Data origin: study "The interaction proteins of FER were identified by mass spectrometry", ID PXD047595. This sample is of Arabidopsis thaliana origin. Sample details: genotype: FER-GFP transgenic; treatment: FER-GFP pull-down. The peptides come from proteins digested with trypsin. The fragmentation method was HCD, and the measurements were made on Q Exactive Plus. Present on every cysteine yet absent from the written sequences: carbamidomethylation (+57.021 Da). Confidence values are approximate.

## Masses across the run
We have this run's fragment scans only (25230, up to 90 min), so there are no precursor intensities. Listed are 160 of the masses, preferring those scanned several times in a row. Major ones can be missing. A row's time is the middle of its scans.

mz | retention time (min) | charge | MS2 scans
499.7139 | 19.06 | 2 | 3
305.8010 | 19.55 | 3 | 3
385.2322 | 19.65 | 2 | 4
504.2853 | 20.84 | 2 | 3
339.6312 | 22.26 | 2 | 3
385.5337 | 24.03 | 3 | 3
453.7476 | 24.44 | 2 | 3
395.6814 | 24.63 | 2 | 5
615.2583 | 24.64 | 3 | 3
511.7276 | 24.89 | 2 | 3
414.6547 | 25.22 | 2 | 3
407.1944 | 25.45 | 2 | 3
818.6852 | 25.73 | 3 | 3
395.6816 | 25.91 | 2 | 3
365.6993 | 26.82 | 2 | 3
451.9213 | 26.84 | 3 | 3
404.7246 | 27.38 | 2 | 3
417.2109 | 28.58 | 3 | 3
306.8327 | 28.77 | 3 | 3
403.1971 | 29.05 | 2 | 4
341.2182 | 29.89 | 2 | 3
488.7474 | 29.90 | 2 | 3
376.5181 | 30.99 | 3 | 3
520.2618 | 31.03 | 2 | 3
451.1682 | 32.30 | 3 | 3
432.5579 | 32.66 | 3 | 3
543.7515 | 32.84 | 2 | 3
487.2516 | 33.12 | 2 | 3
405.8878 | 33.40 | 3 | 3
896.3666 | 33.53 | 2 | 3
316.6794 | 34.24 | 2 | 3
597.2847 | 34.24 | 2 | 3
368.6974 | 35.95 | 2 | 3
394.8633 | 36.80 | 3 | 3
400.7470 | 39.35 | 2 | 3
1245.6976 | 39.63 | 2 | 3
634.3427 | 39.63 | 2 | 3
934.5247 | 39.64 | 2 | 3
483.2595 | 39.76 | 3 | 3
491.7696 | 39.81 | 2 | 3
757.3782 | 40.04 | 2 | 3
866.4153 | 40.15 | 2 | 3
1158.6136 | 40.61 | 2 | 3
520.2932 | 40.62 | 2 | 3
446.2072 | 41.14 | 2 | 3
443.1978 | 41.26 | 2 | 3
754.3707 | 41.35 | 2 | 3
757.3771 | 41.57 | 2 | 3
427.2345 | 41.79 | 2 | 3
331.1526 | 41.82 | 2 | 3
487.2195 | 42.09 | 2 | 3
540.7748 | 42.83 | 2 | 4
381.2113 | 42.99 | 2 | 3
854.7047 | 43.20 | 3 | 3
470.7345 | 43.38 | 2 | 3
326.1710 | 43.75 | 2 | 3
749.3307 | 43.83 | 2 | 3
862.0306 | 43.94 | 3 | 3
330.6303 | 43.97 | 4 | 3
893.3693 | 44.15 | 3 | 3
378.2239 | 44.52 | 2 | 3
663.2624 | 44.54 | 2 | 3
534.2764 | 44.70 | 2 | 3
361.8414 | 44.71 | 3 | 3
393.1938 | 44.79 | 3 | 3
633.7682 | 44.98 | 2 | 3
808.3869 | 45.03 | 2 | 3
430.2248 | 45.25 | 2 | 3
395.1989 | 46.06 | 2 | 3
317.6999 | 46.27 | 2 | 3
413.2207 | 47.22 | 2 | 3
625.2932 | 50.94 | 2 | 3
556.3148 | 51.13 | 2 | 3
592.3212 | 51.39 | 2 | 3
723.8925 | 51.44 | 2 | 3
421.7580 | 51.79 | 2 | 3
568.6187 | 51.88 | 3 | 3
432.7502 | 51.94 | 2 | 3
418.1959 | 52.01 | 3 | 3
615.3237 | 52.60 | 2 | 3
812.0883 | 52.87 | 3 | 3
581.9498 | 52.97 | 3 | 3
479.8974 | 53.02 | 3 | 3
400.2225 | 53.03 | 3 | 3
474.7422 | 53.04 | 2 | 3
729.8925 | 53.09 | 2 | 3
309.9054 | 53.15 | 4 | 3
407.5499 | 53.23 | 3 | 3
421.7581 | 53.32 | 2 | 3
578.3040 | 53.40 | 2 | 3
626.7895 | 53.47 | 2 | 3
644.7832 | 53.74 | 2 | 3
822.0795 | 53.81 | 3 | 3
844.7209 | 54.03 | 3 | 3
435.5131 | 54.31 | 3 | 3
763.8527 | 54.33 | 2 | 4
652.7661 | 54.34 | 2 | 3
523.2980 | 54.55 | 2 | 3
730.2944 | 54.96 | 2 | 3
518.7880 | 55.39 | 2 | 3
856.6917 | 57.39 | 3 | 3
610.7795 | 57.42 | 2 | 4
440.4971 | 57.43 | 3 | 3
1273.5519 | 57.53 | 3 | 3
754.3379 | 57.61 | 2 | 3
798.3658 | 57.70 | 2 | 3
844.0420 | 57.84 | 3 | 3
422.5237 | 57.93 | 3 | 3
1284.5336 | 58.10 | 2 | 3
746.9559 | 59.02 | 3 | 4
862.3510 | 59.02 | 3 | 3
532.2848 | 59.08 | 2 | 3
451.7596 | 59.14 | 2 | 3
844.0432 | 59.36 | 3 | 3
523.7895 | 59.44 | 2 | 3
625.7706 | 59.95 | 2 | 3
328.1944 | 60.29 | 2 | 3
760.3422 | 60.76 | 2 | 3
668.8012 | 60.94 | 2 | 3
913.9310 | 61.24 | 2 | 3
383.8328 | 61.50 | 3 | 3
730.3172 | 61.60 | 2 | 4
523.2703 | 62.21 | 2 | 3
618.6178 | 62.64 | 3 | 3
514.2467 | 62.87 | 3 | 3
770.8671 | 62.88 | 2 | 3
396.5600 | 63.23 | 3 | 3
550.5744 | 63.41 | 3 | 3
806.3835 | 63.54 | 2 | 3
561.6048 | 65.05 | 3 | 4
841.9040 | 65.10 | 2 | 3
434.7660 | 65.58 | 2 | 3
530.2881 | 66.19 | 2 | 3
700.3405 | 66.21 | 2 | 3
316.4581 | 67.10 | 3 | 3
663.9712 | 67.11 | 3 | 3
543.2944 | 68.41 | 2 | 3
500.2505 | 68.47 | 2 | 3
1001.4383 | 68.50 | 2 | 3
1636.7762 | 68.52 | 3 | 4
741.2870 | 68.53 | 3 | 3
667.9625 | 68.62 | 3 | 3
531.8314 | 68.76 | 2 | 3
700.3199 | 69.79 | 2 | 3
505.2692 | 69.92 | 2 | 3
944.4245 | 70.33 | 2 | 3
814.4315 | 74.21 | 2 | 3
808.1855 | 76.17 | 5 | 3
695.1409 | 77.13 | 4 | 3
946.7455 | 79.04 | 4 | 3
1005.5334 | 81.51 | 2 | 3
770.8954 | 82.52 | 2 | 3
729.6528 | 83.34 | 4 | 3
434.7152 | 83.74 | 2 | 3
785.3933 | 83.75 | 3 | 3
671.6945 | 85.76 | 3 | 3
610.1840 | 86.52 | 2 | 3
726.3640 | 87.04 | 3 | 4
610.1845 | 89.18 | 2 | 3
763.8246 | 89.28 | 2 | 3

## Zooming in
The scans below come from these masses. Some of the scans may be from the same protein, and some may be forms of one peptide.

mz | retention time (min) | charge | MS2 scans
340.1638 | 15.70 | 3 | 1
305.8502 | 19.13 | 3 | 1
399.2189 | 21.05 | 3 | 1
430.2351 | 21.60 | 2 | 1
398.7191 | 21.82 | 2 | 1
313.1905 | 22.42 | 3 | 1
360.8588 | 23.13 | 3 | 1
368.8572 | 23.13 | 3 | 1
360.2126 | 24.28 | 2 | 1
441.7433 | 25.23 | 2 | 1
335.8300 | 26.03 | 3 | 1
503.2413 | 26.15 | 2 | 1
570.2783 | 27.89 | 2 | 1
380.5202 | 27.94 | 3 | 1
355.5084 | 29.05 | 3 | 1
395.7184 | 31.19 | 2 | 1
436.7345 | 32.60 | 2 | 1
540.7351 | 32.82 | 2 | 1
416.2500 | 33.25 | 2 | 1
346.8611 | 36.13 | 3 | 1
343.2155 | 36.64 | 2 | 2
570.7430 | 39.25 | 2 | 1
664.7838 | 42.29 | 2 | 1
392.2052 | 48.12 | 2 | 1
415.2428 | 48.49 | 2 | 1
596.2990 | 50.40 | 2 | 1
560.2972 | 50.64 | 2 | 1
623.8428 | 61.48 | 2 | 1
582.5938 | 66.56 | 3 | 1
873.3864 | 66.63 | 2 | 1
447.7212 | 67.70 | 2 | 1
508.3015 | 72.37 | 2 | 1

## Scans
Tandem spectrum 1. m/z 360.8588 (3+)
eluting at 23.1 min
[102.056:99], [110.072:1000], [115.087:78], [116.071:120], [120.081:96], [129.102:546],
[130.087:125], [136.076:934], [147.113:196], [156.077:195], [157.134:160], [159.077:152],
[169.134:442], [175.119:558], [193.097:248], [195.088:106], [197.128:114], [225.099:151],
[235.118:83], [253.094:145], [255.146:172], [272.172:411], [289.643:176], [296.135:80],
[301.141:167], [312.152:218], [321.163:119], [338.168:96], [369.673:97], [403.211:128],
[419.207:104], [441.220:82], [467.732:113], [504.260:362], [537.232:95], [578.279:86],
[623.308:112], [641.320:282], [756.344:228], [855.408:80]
Fragment annotation: 175.119 [y1+] | 272.172 [y2+] | 403.211 [y3+] | 504.260 [y4+] | 641.320 [y5+] | 321.163 [y5++] | 756.344 [y6+] | 855.408 [y7+] | 255.146 [y2-NH3+] | 623.308 [y5-H2O+] | 369.673 [y6-H2O++] | 419.207 [y7-H2O++] | 467.732 [y8-H2O++] | 169.134 [int(PV-CO)] | 197.128 [int(PV)] | 225.099 [int(DH-CO)] | 253.094 [int(DH)] | 110.072 [immonium H]
Ranked matches:
- KPVDHTMPR: confident, 99%

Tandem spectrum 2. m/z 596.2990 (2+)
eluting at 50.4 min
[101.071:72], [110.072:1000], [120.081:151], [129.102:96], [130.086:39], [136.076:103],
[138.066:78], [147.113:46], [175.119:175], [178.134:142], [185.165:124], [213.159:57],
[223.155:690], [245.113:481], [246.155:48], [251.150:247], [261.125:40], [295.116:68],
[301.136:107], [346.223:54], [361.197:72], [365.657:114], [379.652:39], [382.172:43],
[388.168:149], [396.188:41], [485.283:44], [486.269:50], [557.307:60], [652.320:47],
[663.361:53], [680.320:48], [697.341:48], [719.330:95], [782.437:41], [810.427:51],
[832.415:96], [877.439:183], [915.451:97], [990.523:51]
Fragment annotation: 245.113 [y2+] | 382.172 [y3+] | 251.150 [b2+] | 663.361 [b6+] | 810.427 [b7+] | 361.197 [b3-H2O+] | 223.155 [a2+] | 101.071 [immonium Q] | 110.072 [immonium H] | 120.081 [immonium F]
Ranked matches:
- HIQGVQFHPE: tentative, 55%

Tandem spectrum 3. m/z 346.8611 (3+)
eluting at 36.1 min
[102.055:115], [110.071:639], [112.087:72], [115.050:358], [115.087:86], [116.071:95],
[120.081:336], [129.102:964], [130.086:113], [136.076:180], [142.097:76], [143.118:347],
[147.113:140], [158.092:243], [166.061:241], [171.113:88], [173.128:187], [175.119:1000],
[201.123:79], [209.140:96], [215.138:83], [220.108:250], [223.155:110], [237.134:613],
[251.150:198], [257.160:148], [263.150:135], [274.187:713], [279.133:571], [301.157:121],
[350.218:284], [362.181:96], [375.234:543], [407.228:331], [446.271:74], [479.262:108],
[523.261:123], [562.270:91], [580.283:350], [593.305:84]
Fragment annotation: 175.119 [y1+] | 274.187 [y2+] | 375.234 [y3+] | 446.271 [y4+] | 237.134 [b2+] | 350.218 [b3+] | 479.262 [b4+] | 593.305 [b5+] | 158.092 [y1-NH3+] | 257.160 [y2-NH3+] | 209.140 [a2+] | 173.128 [int(TV-CO)] | 201.123 [int(TV)] | 223.155 [int(HL-CO)] | 251.150 [int(HL)] | 102.055 [immonium E] | 110.071 [immonium H] | 112.087 [immonium R-NH3]
Ranked matches:
- VHLENATVR: confident, 99%

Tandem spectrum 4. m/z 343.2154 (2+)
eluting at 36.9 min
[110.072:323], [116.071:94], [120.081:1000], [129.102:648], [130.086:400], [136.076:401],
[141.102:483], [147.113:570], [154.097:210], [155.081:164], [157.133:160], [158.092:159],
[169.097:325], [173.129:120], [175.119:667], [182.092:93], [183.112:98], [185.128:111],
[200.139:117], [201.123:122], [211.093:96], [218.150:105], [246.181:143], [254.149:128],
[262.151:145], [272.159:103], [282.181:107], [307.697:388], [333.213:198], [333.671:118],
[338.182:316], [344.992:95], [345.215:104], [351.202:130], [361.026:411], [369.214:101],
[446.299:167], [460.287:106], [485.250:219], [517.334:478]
Fragment annotation: 147.113 [y1+] | 246.181 [y2+] | 333.213 [y3+] | 446.299 [y4+] | 517.334 [y5+] | 307.697 [y6++] | 169.097 [b2+] | 129.102 [y1-H2O+] | 130.086 [y1-NH3+] | 141.102 [a2+] | 254.149 [int(ALS-H2O)] | 272.159 [int(ALS)] | 282.181 [int(PAL)] | 369.214 [int(PALS)]
Ranked matches:
- APALSVK: confident, 99%

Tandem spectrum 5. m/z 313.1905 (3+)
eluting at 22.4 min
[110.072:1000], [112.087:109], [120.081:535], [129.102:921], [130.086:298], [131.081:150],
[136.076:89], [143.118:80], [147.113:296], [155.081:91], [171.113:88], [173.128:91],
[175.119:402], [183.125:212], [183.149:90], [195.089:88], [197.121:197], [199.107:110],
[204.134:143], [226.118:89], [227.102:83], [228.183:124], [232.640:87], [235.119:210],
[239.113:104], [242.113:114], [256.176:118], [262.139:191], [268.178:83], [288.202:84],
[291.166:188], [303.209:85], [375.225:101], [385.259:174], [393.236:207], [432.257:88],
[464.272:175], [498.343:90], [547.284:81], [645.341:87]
Fragment annotation: 147.113 [y1+] | 262.139 [y2+] | 375.225 [y3+] | 256.176 [b2+] | 393.236 [b3+] | 197.121 [b3++] | 464.272 [b4+] | 232.640 [b4++] | 129.102 [y1-H2O+] | 130.086 [y1-NH3+] | 120.081 [b2-NH3++] | 228.183 [a2+] | 143.118 [int(AV-CO)] | 171.113 [int(AV)] | 110.072 [immonium H] | 112.087 [immonium R-NH3]
Ranked matches:
- RVHAVIDK: confident, 99%

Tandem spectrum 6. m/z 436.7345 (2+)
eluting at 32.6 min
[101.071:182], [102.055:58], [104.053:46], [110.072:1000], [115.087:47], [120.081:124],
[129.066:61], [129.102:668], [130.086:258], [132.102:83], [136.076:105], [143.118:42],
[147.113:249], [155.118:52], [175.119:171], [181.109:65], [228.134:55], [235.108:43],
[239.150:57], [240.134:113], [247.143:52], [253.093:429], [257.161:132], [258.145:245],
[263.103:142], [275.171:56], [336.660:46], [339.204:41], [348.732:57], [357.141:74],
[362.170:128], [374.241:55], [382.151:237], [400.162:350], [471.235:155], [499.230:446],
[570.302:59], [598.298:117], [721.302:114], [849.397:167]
Fragment annotation: 147.113 [y1+] | 275.171 [y2+] | 374.241 [y3+] | 253.093 [b2+] | 400.162 [b3+] | 499.230 [b4+] | 598.298 [b5+] | 129.102 [y1-H2O+] | 130.086 [y1-NH3+] | 257.161 [y2-H2O+] | 258.145 [y2-NH3+] | 382.151 [b3-H2O+] | 471.235 [a4+] | 570.302 [a5+] | 228.134 [int(VQ)] | 235.108 [int(DF-CO)] | 247.143 [int(FV)] | 263.103 [int(DF)] | 362.170 [int(DFV)] | 101.071 [immonium Q] | 110.072 [immonium H] | 120.081 [immonium F]
Ranked matches:
- HDFVVQK: confident, 99%

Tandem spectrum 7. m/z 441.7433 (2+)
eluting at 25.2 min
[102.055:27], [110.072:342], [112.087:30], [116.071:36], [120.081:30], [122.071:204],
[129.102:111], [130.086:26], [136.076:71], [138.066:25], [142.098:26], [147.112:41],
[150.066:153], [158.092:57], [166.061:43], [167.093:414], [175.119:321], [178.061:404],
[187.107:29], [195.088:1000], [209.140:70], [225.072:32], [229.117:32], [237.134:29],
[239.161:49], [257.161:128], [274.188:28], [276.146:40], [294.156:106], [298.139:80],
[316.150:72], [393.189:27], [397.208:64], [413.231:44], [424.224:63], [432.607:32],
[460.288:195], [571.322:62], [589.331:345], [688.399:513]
Fragment annotation: 175.119 [y1+] | 274.188 [y2+] | 460.288 [y4+] | 589.331 [y5+] | 688.399 [y6+] | 413.231 [y7++] | 195.088 [b2+] | 294.156 [b3+] | 158.092 [y1-NH3+] | 257.161 [y2-NH3+] | 571.322 [y5-H2O+] | 276.146 [b3-H2O+] | 167.093 [a2+] | 187.107 [int(SV)] | 209.140 [int(HV-CO)] | 229.117 [int(VE)] | 237.134 [int(HV)] | 298.139 [int(VES-H2O)] | 316.150 [int(VES)] | 102.055 [immonium E] | 110.072 [immonium H] | 112.087 [immonium R-NH3]
Ranked matches:
- GHVESVVR: confident, 99%

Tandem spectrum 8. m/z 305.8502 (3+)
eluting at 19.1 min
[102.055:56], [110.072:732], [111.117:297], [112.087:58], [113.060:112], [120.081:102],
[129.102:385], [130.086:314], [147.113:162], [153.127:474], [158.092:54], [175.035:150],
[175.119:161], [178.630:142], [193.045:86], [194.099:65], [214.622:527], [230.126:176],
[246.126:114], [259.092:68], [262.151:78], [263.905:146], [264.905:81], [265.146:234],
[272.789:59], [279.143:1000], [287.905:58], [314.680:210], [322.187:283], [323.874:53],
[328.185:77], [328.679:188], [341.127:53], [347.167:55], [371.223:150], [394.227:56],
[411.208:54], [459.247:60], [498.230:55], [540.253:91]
Fragment annotation: 147.113 [y1+] | 214.622 [b3++] | 279.143 [b4++] | 328.679 [b5++] | 129.102 [y1-H2O+] | 130.086 [y1-NH3+] | 371.223 [y6-H2O++] | 411.208 [b3-NH3+] | 540.253 [b4-NH3+] | 102.055 [immonium E] | 112.087 [immonium R-NH3]
Ranked matches:
- RRDEVIK: fairly confident, 95%

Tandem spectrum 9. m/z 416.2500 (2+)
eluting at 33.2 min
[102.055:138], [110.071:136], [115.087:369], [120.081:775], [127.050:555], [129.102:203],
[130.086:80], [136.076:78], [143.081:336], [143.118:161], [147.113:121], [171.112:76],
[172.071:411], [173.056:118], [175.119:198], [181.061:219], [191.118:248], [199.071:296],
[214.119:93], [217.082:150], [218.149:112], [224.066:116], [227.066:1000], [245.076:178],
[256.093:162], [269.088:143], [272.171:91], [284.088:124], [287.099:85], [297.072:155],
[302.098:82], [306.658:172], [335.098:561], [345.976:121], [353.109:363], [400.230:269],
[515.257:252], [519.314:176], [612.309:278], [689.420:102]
Fragment annotation: 147.113 [y1+] | 218.149 [y2+] | 519.314 [y5+] | 689.420 [y7+] | 143.081 [b2+] | 214.119 [b3+] | 129.102 [y1-H2O+] | 130.086 [y1-NH3+] | 115.087 [a2+]
Ranked matches:
- AAAVSTLAK: fairly confident, 90%

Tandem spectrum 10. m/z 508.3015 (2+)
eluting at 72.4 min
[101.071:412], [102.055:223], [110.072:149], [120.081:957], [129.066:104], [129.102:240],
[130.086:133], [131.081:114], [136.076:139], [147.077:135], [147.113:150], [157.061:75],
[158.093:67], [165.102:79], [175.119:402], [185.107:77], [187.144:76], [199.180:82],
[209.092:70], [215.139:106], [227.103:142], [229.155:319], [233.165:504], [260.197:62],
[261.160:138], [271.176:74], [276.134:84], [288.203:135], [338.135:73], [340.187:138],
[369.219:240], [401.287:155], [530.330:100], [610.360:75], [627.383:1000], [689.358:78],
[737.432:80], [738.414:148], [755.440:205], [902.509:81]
Fragment annotation: 175.119 [y1+] | 288.203 [y2+] | 401.287 [y3+] | 530.330 [y4+] | 627.383 [y5+] | 755.440 [y6+] | 902.509 [y7+] | 261.160 [b2+] | 158.093 [y1-NH3+] | 271.176 [y2-NH3+] | 610.360 [y5-NH3+] | 737.432 [y6-H2O+] | 738.414 [y6-NH3+] | 369.219 [y6-H2O++] | 233.165 [a2+] | 209.092 [int(PE-H2O)] | 227.103 [int(PE)] | 276.134 [int(FQ)] | 340.187 [int(PEI)] | 101.071 [immonium Q] | 102.055 [immonium E] | 120.081 [immonium F]
Ranked matches:
- LFQPEILR: confident, 99%

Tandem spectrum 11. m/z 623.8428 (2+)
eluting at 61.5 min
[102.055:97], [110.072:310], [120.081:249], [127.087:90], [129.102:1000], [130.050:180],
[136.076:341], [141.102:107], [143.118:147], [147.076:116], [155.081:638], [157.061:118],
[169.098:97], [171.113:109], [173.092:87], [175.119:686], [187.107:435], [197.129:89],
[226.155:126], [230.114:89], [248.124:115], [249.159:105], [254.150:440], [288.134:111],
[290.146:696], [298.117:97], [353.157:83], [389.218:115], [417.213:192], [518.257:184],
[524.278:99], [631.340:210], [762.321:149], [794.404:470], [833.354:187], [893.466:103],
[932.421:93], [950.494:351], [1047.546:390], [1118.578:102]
Fragment annotation: 175.119 [y1+] | 290.146 [y2+] | 518.257 [y4+] | 631.340 [y5+] | 794.404 [y6+] | 893.466 [y7+] | 950.494 [y8+] | 1047.546 [y9+] | 524.278 [y9++] | 1118.578 [y10+] | 254.150 [int(PGV)] | 417.213 [int(PGVY)] | 136.076 [immonium Y]
Ranked matches:
- KAPGVYIIDDR: confident, 99%

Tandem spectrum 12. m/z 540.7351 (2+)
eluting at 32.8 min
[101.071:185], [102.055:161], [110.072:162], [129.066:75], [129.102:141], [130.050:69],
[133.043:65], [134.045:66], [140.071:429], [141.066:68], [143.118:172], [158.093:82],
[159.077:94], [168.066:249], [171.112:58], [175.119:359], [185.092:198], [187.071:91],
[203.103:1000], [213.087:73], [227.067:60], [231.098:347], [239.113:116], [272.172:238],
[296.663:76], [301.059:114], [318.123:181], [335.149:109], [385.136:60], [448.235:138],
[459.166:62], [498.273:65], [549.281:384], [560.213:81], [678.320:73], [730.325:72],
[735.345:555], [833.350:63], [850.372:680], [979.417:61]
Fragment annotation: 175.119 [y1+] | 335.149 [y2+] | 448.235 [y3+] | 549.281 [y4+] | 678.320 [y5+] | 735.345 [y6+] | 850.372 [y7+] | 979.417 [y8+] | 231.098 [b2+] | 158.093 [y1-NH3+] | 318.123 [y2-NH3+] | 833.350 [y7-NH3+] | 213.087 [b2-H2O+] | 385.136 [b4-H2O+] | 203.103 [a2+] | 159.077 [int(GE-CO)] | 187.071 [int(GE)] | 102.055 [immonium E] | 133.043 [immonium C(cam)]
Ranked matches:
- TEDGETLCR: confident, 99%

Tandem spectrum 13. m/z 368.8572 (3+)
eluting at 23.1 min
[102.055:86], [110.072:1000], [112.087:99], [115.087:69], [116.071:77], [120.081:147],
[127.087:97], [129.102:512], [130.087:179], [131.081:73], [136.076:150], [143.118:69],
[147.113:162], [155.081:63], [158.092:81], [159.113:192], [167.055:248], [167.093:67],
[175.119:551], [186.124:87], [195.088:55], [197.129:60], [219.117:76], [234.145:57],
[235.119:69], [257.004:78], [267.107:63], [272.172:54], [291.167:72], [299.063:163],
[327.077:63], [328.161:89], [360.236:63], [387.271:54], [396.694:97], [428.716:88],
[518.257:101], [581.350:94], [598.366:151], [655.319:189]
Fragment annotation: 175.119 [y1+] | 518.257 [y4+] | 655.319 [y5+] | 328.161 [y5++] | 396.694 [y6++] | 158.092 [y1-NH3+] | 186.124 [a2+] | 102.055 [immonium E] | 110.072 [immonium H] | 112.087 [immonium R-NH3]
Ranked matches:
- VNVHHEVDR: leaning, 65%

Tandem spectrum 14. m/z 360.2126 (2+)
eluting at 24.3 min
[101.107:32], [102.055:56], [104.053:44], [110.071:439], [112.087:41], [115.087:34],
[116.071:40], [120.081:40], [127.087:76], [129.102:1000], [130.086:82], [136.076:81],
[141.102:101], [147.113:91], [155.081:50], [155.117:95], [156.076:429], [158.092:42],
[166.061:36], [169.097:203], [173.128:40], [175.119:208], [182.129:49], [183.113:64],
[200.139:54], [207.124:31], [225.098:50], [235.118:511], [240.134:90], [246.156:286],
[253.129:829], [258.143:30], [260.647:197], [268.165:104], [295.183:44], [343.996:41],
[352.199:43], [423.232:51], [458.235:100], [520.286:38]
Fragment annotation: 156.076 [y1+] | 253.129 [y2+] | 352.199 [y3+] | 423.232 [y4+] | 520.286 [y5+] | 260.647 [y5++] | 200.139 [b2+] | 235.118 [y2-H2O+] | 182.129 [b2-H2O+] | 183.113 [b2-NH3+] | 101.107 [a1+] | 240.134 [int(APA)] | 268.165 [int(PAV)] | 110.071 [immonium H]
Ranked matches:
- KAPAVPH: confident, 99%

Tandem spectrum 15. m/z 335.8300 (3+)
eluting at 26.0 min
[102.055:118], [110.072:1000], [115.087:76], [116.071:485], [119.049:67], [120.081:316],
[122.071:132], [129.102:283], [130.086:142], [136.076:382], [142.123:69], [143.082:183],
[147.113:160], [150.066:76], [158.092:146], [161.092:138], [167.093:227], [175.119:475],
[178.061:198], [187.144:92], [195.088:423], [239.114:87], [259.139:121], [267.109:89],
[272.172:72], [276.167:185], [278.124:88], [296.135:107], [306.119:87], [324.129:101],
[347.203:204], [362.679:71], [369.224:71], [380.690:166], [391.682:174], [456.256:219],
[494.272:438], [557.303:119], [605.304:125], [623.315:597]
Fragment annotation: 175.119 [y1+] | 276.167 [y2+] | 347.203 [y3+] | 494.272 [y4+] | 623.315 [y5+] | 380.690 [y6++] | 158.092 [y1-NH3+] | 259.139 [y2-NH3+] | 605.304 [y5-H2O+] | 161.092 [a2+] | 167.093 [int(GH-CO)] | 195.088 [int(GH)] | 239.114 [int(HE-CO)] | 267.109 [int(HE)] | 278.124 [int(TGH-H2O)] | 296.135 [int(TGH)] | 306.119 [int(GHE-H2O)] | 324.129 [int(GHE)] | 102.055 [immonium E] | 110.072 [immonium H] | 120.081 [immonium F]
Ranked matches:
- STGHEFATR: confident, 99%

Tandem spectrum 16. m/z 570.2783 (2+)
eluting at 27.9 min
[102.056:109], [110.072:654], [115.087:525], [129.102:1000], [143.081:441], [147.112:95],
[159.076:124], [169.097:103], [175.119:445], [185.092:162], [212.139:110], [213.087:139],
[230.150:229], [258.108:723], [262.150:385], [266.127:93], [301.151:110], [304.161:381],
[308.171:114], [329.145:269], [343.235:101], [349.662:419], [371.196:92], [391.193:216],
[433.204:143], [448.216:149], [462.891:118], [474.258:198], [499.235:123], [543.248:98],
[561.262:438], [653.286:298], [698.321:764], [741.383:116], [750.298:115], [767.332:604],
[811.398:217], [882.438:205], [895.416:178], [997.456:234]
Fragment annotation: 175.119 [y1+] | 304.161 [y2+] | 433.204 [y3+] | 561.262 [y4+] | 698.321 [y5+] | 349.662 [y5++] | 811.398 [y6+] | 882.438 [y7+] | 499.235 [y8++] | 143.081 [b2+] | 258.108 [b3+] | 329.145 [b4+] | 543.248 [y4-H2O+] | 115.087 [a2+] | 301.151 [a4+] | 102.056 [immonium E] | 110.072 [immonium H]
Ranked matches:
- AADALHQEER: confident, 99%

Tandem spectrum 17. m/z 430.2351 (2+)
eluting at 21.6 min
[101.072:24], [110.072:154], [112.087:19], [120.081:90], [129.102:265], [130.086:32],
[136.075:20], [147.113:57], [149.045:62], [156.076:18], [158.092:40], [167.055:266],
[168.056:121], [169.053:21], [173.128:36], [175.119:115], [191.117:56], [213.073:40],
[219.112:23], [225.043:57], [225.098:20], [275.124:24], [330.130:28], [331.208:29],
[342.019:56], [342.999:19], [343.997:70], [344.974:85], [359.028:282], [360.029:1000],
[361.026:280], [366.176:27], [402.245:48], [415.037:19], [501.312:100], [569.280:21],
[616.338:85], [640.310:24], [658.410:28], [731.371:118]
Fragment annotation: 175.119 [y1+] | 331.208 [y3+] | 402.245 [y4+] | 501.312 [y5+] | 616.338 [y6+] | 731.371 [y7+] | 158.092 [y1-NH3+] | 112.087 [immonium R-NH3]
Ranked matches:
- KDDVAVGR: fairly confident, 90%

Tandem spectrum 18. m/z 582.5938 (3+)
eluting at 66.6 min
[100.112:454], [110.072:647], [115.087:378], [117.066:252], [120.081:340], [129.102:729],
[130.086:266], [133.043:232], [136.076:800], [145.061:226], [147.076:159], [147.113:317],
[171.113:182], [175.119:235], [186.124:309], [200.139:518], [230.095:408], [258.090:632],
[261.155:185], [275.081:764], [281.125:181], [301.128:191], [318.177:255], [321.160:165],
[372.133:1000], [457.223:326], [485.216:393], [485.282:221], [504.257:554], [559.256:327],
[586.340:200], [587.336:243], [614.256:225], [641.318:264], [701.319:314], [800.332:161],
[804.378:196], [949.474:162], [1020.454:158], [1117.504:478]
Fragment annotation: 147.113 [y1+] | 261.155 [y2+] | 318.177 [y3+] | 504.257 [y4+] | 641.318 [y5+] | 321.160 [y5++] | 804.378 [y6+] | 1020.454 [y8+] | 1117.504 [y9+] | 559.256 [y9++] | 145.061 [b2+] | 800.332 [b14++] | 129.102 [y1-H2O+] | 130.086 [y1-NH3+] | 117.066 [a2+] | 372.133 [int(PCN)] | 485.216 [int(PCNI)] | 614.256 [int(PTDYH)] | 110.072 [immonium H] | 133.043 [immonium C(cam)] | 136.076 [immonium Y]
Ranked matches:
- GSPCNIPTDYHWGNK: confident, 99%

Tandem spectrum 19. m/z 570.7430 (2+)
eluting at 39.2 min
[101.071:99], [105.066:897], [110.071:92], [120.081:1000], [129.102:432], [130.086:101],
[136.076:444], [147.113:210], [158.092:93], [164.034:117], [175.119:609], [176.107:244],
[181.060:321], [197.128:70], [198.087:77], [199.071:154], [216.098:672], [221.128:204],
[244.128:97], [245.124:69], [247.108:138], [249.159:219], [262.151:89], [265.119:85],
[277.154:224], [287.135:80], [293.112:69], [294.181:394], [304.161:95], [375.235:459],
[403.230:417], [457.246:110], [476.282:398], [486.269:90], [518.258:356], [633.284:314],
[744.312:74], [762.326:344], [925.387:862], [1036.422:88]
Fragment annotation: 175.119 [y1+] | 304.161 [y2+] | 403.230 [y3+] | 518.258 [y4+] | 633.284 [y5+] | 762.326 [y6+] | 925.387 [y7+] | 216.098 [b2+] | 158.092 [y1-NH3+] | 287.135 [y2-NH3+] | 744.312 [y6-H2O+] | 1036.422 [y8-NH3+] | 198.087 [b2-H2O+] | 199.071 [b2-NH3+] | 265.119 [int(YE-CO)] | 293.112 [int(YE)] | 101.071 [immonium Q] | 136.076 [immonium Y]
Ranked matches:
- SQYEDDVER: confident, 99%

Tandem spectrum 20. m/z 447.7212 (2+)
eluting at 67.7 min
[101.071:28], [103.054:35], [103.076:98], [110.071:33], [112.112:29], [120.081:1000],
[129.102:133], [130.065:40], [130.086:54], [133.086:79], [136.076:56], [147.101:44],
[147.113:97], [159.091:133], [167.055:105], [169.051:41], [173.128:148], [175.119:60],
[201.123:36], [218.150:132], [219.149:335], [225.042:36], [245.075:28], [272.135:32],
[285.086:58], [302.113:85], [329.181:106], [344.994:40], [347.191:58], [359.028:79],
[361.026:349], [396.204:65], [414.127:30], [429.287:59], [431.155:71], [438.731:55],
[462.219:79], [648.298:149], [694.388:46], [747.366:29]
Fragment annotation: 147.113 [y1+] | 218.150 [y2+] | 347.191 [y3+] | 462.219 [y4+] | 648.298 [y5+] | 747.366 [y6+] | 129.102 [y1-H2O+] | 130.086 [y1-NH3+] | 201.123 [y2-NH3+] | 329.181 [y3-H2O+] | 219.149 [a2+] | 245.075 [int(DE)] | 302.113 [int(WD)] | 431.155 [int(WDE)] | 120.081 [immonium F] | 159.091 [immonium W]
Ranked matches:
- FVWDEAK: confident, 99%

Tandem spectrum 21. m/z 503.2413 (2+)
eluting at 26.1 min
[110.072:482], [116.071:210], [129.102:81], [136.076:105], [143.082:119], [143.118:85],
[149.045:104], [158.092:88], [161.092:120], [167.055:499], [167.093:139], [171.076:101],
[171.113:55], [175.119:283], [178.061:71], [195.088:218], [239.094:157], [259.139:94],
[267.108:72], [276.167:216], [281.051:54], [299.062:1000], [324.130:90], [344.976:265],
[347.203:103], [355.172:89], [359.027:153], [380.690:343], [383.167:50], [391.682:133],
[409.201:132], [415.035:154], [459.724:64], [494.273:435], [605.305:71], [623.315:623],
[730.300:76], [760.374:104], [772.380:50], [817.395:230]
Same neutral mass as scan 15, at another charge and at about the same time. Shared peaks include that scan's y1+, y2+, y3+, y4+, y5+ and y6++.
Fragment annotation: 175.119 [y1+] | 276.167 [y2+] | 347.203 [y3+] | 494.273 [y4+] | 623.315 [y5+] | 760.374 [y6+] | 380.690 [y6++] | 817.395 [y7+] | 409.201 [y7++] | 459.724 [y8++] | 383.167 [b4+] | 158.092 [y1-NH3+] | 259.139 [y2-NH3+] | 605.305 [y5-H2O+] | 171.076 [b2-H2O+] | 161.092 [a2+] | 355.172 [a4+] | 167.093 [int(GH-CO)] | 195.088 [int(GH)] | 267.108 [int(HE)] | 324.130 [int(GHE)] | 110.072 [immonium H]
Ranked matches:
- STGHEFATR: confident, 99%

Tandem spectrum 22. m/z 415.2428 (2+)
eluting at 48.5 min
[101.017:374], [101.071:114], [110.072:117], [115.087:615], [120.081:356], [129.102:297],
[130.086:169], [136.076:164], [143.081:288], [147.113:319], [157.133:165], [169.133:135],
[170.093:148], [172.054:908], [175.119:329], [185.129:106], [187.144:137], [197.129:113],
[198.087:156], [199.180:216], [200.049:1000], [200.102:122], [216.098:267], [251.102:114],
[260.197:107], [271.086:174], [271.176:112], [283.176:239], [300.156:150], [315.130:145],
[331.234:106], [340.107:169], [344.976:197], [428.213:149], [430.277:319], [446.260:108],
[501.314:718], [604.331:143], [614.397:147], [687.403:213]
Fragment annotation: 147.113 [y1+] | 260.197 [y2+] | 331.234 [y3+] | 300.156 [b3+] | 428.213 [b4+] | 129.102 [y1-H2O+] | 130.086 [y1-NH3+] | 101.071 [immonium Q]
Ranked matches:
- DLAQAAIK: leaning, 65%
- QAAIDAIK: doubtful, 10%
More than one sequence is compatible with the scan.

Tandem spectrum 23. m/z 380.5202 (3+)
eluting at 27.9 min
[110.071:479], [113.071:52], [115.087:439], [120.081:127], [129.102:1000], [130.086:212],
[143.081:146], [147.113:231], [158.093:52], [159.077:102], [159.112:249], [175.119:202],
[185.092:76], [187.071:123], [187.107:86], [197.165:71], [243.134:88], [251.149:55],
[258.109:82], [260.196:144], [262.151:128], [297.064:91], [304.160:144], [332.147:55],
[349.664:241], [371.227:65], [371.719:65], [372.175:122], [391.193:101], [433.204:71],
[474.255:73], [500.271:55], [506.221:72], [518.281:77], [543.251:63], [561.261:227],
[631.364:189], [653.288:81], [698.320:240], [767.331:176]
Same neutral mass as scan 16, at another charge and at about the same time. Recurring here: scan 16's b2+, b3+, y1+, y2+, y3+, y4+, y5+ and y5++.
Fragment annotation: 175.119 [y1+] | 304.160 [y2+] | 433.204 [y3+] | 561.261 [y4+] | 698.320 [y5+] | 349.664 [y5++] | 143.081 [b2+] | 258.109 [b3+] | 158.093 [y1-NH3+] | 543.251 [y4-H2O+] | 115.087 [a2+] | 110.071 [immonium H]
Ranked matches:
- AADALHQEER: confident, 99%

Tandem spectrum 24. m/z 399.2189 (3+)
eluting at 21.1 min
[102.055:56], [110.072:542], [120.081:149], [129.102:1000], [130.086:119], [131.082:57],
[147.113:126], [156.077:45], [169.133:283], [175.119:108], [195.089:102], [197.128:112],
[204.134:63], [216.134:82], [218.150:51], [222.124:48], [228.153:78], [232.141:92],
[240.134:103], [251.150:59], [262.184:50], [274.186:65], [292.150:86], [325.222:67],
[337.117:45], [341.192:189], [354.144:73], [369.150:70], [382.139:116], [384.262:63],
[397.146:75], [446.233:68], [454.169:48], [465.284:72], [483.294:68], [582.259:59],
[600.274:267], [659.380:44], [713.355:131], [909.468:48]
Fragment annotation: 147.113 [y1+] | 204.134 [y2+] | 341.192 [y3+] | 600.274 [y6+] | 713.355 [y7+] | 909.468 [y9+] | 483.294 [b5+] | 129.102 [y1-H2O+] | 130.086 [y1-NH3+] | 582.259 [y6-H2O+] | 446.233 [y9-H2O++] | 465.284 [b5-H2O+] | 131.082 [a2+] | 325.222 [int(KPV)] | 397.146 [int(GSDH)] | 110.072 [immonium H]
Ranked matches:
- ASKPVLGSDHGK: confident, 99%

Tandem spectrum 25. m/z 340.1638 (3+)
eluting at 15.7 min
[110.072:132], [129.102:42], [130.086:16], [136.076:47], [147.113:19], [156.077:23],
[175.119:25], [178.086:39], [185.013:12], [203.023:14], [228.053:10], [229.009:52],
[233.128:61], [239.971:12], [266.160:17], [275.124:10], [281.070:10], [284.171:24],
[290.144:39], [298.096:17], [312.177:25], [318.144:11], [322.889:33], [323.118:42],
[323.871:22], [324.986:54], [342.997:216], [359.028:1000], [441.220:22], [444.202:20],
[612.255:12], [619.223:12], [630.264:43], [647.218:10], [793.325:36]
Fragment annotation: 147.113 [y1+] | 284.171 [y2+] | 444.202 [y3+] | 630.264 [y5+] | 793.325 [y6+] | 129.102 [y1-H2O+] | 130.086 [y1-NH3+] | 266.160 [y2-H2O+] | 612.255 [y5-H2O+] | 110.072 [immonium H] | 136.076 [immonium Y]
Ranked matches:
- KPYGECHK: fairly confident, 95%

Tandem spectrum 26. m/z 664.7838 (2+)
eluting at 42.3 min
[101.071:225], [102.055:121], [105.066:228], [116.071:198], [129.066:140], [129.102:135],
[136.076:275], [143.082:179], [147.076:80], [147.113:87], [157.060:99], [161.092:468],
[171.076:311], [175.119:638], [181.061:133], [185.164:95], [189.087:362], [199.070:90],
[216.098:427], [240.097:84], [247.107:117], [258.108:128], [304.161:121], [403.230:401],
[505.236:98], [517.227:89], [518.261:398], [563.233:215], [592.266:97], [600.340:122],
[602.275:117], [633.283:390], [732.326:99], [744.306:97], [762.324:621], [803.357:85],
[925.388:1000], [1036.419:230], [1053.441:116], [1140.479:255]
Relative to scan 19, the neutral mass is about 188.08 Da heavier. Recurring here: that scan's y1+, y2+, y3+, y4+, y5+, y6+ and y7+.
Fragment annotation: 175.119 [y1+] | 304.161 [y2+] | 403.230 [y3+] | 518.261 [y4+] | 633.283 [y5+] | 762.324 [y6+] | 925.388 [y7+] | 1053.441 [y8+] | 1140.479 [y9+] | 189.087 [b2+] | 1036.419 [y8-NH3+] | 171.076 [b2-H2O+] | 258.108 [b3-H2O+] | 161.092 [a2+] | 216.098 [int(SQ)] | 101.071 [immonium Q] | 102.055 [immonium E] | 136.076 [immonium Y]
Ranked matches:
- TSSQYEDDVER: confident, 99%

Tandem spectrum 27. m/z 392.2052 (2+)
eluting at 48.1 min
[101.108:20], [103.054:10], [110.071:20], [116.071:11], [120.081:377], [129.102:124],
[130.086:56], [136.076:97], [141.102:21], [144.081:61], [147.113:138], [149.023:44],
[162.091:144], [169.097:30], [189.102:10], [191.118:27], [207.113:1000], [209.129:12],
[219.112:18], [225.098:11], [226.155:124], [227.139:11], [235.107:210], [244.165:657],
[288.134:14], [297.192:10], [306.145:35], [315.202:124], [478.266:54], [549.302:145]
Fragment annotation: 147.113 [y1+] | 244.165 [y2+] | 315.202 [y3+] | 478.266 [y4+] | 549.302 [y5+] | 235.107 [b2+] | 306.145 [b3+] | 129.102 [y1-H2O+] | 130.086 [y1-NH3+] | 226.155 [y2-H2O+] | 227.139 [y2-NH3+] | 297.192 [y3-H2O+] | 288.134 [b3-H2O+] | 207.113 [a2+] | 141.102 [int(AP-CO)] | 169.097 [int(AP)] | 191.118 [int(FA-CO)] | 219.112 [int(FA)] | 101.108 [immonium K] | 120.081 [immonium F] | 136.076 [immonium Y]
Ranked matches:
- SFAYAPK: confident, 99%

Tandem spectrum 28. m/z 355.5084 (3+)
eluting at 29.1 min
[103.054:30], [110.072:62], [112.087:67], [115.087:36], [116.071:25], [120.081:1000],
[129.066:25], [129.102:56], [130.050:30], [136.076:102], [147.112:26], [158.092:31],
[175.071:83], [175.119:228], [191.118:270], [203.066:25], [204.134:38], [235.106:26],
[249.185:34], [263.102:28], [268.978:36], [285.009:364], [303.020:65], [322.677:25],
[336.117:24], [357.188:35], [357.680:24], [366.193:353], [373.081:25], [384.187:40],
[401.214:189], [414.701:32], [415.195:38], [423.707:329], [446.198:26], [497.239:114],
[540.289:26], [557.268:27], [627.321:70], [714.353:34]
Fragment annotation: 175.119 [y1+] | 401.214 [y3+] | 322.677 [y5++] | 366.193 [y6++] | 423.707 [y7++] | 497.239 [y8++] | 158.092 [y1-NH3+] | 384.187 [y3-NH3+] | 540.289 [y4-NH3+] | 627.321 [y5-NH3+] | 714.353 [y6-NH3+] | 357.188 [y6-H2O++] | 357.680 [y6-NH3++] | 414.701 [y7-H2O++] | 415.195 [y7-NH3++] | 191.118 [a2+] | 175.071 [int(SS)] | 203.066 [int(DS)] | 235.106 [int(FD-CO)] | 263.102 [int(FD)] | 446.198 [int(DSSR)] | 112.087 [immonium R-NH3] | 120.081 [immonium F]
Ranked matches:
- AFDSSRPER: confident, 99%

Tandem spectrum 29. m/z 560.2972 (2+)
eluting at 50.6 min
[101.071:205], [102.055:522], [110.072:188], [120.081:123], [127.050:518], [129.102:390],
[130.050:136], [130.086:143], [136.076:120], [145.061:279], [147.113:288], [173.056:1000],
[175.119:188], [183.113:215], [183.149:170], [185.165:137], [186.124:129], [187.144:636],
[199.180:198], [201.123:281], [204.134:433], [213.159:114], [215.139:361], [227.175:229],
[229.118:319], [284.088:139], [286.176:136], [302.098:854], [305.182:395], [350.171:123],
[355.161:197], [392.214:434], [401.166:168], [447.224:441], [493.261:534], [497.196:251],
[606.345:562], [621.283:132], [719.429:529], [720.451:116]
Fragment annotation: 147.113 [y1+] | 204.134 [y2+] | 305.182 [y3+] | 392.214 [y4+] | 493.261 [y5+] | 606.345 [y6+] | 719.429 [y7+] | 173.056 [b2+] | 302.098 [b3+] | 401.166 [b4+] | 129.102 [y1-H2O+] | 130.086 [y1-NH3+] | 186.124 [y2-H2O+] | 284.088 [b3-H2O+] | 145.061 [a2+] | 185.165 [int(VI-CO)] | 187.144 [int(LT-CO)] | 199.180 [int(IL-CO)] | 201.123 [int(EV-CO)] | 213.159 [int(VI)] | 215.139 [int(LT)] | 227.175 [int(IL)] | 229.118 [int(EV)] | 102.055 [immonium E]
Ranked matches:
- GDEVILTSTGK: confident, 99%

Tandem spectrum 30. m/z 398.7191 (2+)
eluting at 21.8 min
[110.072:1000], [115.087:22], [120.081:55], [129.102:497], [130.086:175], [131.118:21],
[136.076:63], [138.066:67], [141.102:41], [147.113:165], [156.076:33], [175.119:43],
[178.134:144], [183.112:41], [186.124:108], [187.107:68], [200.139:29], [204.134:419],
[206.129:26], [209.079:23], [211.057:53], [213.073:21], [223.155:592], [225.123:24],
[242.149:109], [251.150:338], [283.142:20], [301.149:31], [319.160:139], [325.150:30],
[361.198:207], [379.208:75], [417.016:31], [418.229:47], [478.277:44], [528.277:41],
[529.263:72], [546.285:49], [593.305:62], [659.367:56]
Fragment annotation: 147.113 [y1+] | 204.134 [y2+] | 319.160 [y3+] | 418.229 [y4+] | 546.285 [y5+] | 659.367 [y6+] | 251.150 [b2+] | 379.208 [b3+] | 478.277 [b4+] | 593.305 [b5+] | 129.102 [y1-H2O+] | 130.086 [y1-NH3+] | 186.124 [y2-H2O+] | 187.107 [y2-NH3+] | 301.149 [y3-H2O+] | 528.277 [y5-H2O+] | 529.263 [y5-NH3+] | 361.198 [b3-H2O+] | 223.155 [a2+] | 242.149 [int(IQ)] | 110.072 [immonium H]
Ranked matches:
- HIQVDGK: confident, 99%

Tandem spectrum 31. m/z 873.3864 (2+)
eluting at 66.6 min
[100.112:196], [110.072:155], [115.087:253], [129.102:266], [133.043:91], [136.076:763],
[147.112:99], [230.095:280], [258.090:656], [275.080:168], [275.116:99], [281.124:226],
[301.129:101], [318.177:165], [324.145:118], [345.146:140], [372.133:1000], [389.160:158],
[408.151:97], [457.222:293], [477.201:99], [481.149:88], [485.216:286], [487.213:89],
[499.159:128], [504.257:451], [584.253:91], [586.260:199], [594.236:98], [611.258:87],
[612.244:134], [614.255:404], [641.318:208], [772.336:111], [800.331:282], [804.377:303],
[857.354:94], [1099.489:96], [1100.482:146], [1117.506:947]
Same neutral mass as scan 18, at another charge and at about the same time. Shared peaks include that scan's b14++, y1+, y3+, y4+, y5+, y6+ and y9+.
Fragment annotation: 147.112 [y1+] | 318.177 [y3+] | 504.257 [y4+] | 641.318 [y5+] | 804.377 [y6+] | 1117.506 [y9+] | 800.331 [b14++] | 129.102 [y1-H2O+] | 1099.489 [y9-H2O+] | 1100.482 [y9-NH3+] | 499.159 [b5-NH3+] | 611.258 [b6-H2O+] | 612.244 [b6-NH3+] | 230.095 [int(PC-CO)] | 258.090 [int(PC)] | 275.080 [int(CN)] | 301.129 [int(YH)] | 324.145 [int(HW)] | 372.133 [int(PCN)] | 477.201 [int(PTDY)] | 485.216 [int(PCNI)] | 614.255 [int(PTDYH)] | 110.072 [immonium H] | 133.043 [immonium C(cam)] | 136.076 [immonium Y]
Ranked matches:
- GSPCNIPTDYHWGNK: fairly confident, 90%

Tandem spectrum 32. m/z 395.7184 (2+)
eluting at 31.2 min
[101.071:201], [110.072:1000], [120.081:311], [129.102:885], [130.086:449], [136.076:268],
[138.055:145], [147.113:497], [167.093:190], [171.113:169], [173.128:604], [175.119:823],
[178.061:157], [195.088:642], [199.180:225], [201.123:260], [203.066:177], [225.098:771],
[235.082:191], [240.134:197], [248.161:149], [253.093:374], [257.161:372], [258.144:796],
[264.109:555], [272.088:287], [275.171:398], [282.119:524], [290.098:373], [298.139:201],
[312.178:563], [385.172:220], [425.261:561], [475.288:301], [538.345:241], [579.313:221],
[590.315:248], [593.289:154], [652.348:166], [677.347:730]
Fragment annotation: 147.113 [y1+] | 275.171 [y2+] | 475.288 [y4+] | 590.315 [y5+] | 677.347 [y6+] | 201.123 [b2+] | 129.102 [y1-H2O+] | 130.086 [y1-NH3+] | 257.161 [y2-H2O+] | 258.144 [y2-NH3+] | 298.139 [b3-H2O+] | 385.172 [b4-H2O+] | 173.128 [a2+] | 272.088 [int(SDS-H2O)] | 290.098 [int(SDS)] | 101.071 [immonium Q]
Ranked matches:
- LSDSIQK: confident, 99%

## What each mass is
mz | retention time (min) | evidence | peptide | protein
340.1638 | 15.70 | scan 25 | KPYGECHK | Proline-rich extensin-like family protein (A0A178VNN8)
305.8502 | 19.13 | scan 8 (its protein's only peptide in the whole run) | RRDEVIK | At4g10320 (rests on one peptide)
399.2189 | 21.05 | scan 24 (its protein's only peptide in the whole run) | ASKPVLGSDHGK | JAL35 (rests on one peptide)
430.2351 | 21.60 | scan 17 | KDDVAVGR | aspartate-semialdehyde dehydrogenase (A0A7G2DQT5)
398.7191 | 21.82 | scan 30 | HIQVDGK | RPS4A (or a close relative)
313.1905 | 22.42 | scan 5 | RVHAVIDK | AHA11 (or a close relative)
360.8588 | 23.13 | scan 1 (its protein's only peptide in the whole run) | KPVDHTMPR | PTI11 (or a close relative) (rests on one peptide)
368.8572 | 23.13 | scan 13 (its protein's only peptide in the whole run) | VNVHHEVDR (uncertain) | GB210, if the peptide is right (rests on one peptide)
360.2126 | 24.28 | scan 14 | KAPAVPH | Cellulose synthase (A0A7G2FHE6)
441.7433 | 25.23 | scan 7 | GHVESVVR | AHA11 (or a close relative)
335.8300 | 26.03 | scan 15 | STGHEFATR | RPS4A (or a close relative)
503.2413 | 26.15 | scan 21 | STGHEFATR | RPS4A (or a close relative)
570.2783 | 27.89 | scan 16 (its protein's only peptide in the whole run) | AADALHQEER | At5g01460 (rests on one peptide)
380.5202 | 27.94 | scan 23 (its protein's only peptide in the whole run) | AADALHQEER | At5g01460 (rests on one peptide)
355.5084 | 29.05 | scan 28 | AFDSSRPER | PKP1
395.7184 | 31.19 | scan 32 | LSDSIQK | RPN2
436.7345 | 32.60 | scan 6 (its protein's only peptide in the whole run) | HDFVVQK | At3g07680 (rests on one peptide)
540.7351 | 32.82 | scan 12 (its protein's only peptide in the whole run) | TEDGETLCR | Tetratricopeptide repeat (TPR)-like superfamily protein (A0A654E862) (rests on one peptide)
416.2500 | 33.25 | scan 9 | AAAVSTLAK | At4g34450
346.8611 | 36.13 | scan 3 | VHLENATVR | At4g34450
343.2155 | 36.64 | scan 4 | APALSVK | RPN2
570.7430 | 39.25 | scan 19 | SQYEDDVER | Cellulose synthase (A0A7G2FHE6)
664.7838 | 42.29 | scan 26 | TSSQYEDDVER | Cellulose synthase (A0A7G2FHE6)
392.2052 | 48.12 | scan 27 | SFAYAPK | Proline-rich extensin-like family protein (A0A178VNN8)
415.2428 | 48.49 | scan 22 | DLAQAAIK (uncertain) | -
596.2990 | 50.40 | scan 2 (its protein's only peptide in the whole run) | HIQGVQFHPE (uncertain) | ASB1 (or a close relative), if the peptide is right (rests on one peptide)
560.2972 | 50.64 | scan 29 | GDEVILTSTGK | CYTB5-D
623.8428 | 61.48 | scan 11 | KAPGVYIIDDR | aspartate-semialdehyde dehydrogenase (A0A7G2DQT5)
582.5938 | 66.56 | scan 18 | GSPCNIPTDYHWGNK | Proline-rich extensin-like family protein (A0A178VNN8)
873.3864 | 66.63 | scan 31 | GSPCNIPTDYHWGNK | Proline-rich extensin-like family protein (A0A178VNN8)
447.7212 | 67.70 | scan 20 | FVWDEAK | VHA-C
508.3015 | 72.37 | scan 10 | LFQPEILR | RPS16A (or a close relative)

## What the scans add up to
- Scans 3 and 9: 2 peptides of Coatomer subunit gamma (At4g34450, Q0WW26). These scans cover residues 485-502 of its 886 residues.
- Scans 4 and 32: 2 peptides of Dolichyl-diphosphooligosaccharide--protein glycosyltransferase subunit 2 (RPN2, Q93Z16). These scans cover residues 220-226 and 341-347 of its 691 residues.
- Scans 5 and 7: 2 peptides of ATPase 11, plasma membrane-type (AHA11, Q9LV11). These scans cover residues 446-453 and 934-941 of its 956 residues. Each could also come from a close relative.
- Scans 11 and 17: 2 peptides of aspartate-semialdehyde dehydrogenase (AT9943_LOCUS1275, A0A7G2DQT5). These scans cover residues 570-580 and 594-601 of its 639 residues.
- Scans 14, 19 and 26: 3 peptides of Cellulose synthase (AT9943_LOCUS21233, A0A7G2FHE6). These scans cover residues 87-97 and 161-167 of its 1409 residues.
- Scans 15, 21 and 30: 2 peptides of Small ribosomal subunit protein eS4z (RPS4A, Q93VH9). These scans cover residues 69-75 and 213-221 of its 261 residues. Each could also come from a close relative.
- Scans 18, 25, 27 and 31: 3 peptides of Proline-rich extensin-like family protein (AXX17_At2g40630, A0A178VNN8). These scans cover residues 55-69 and 89-103 of its 478 residues.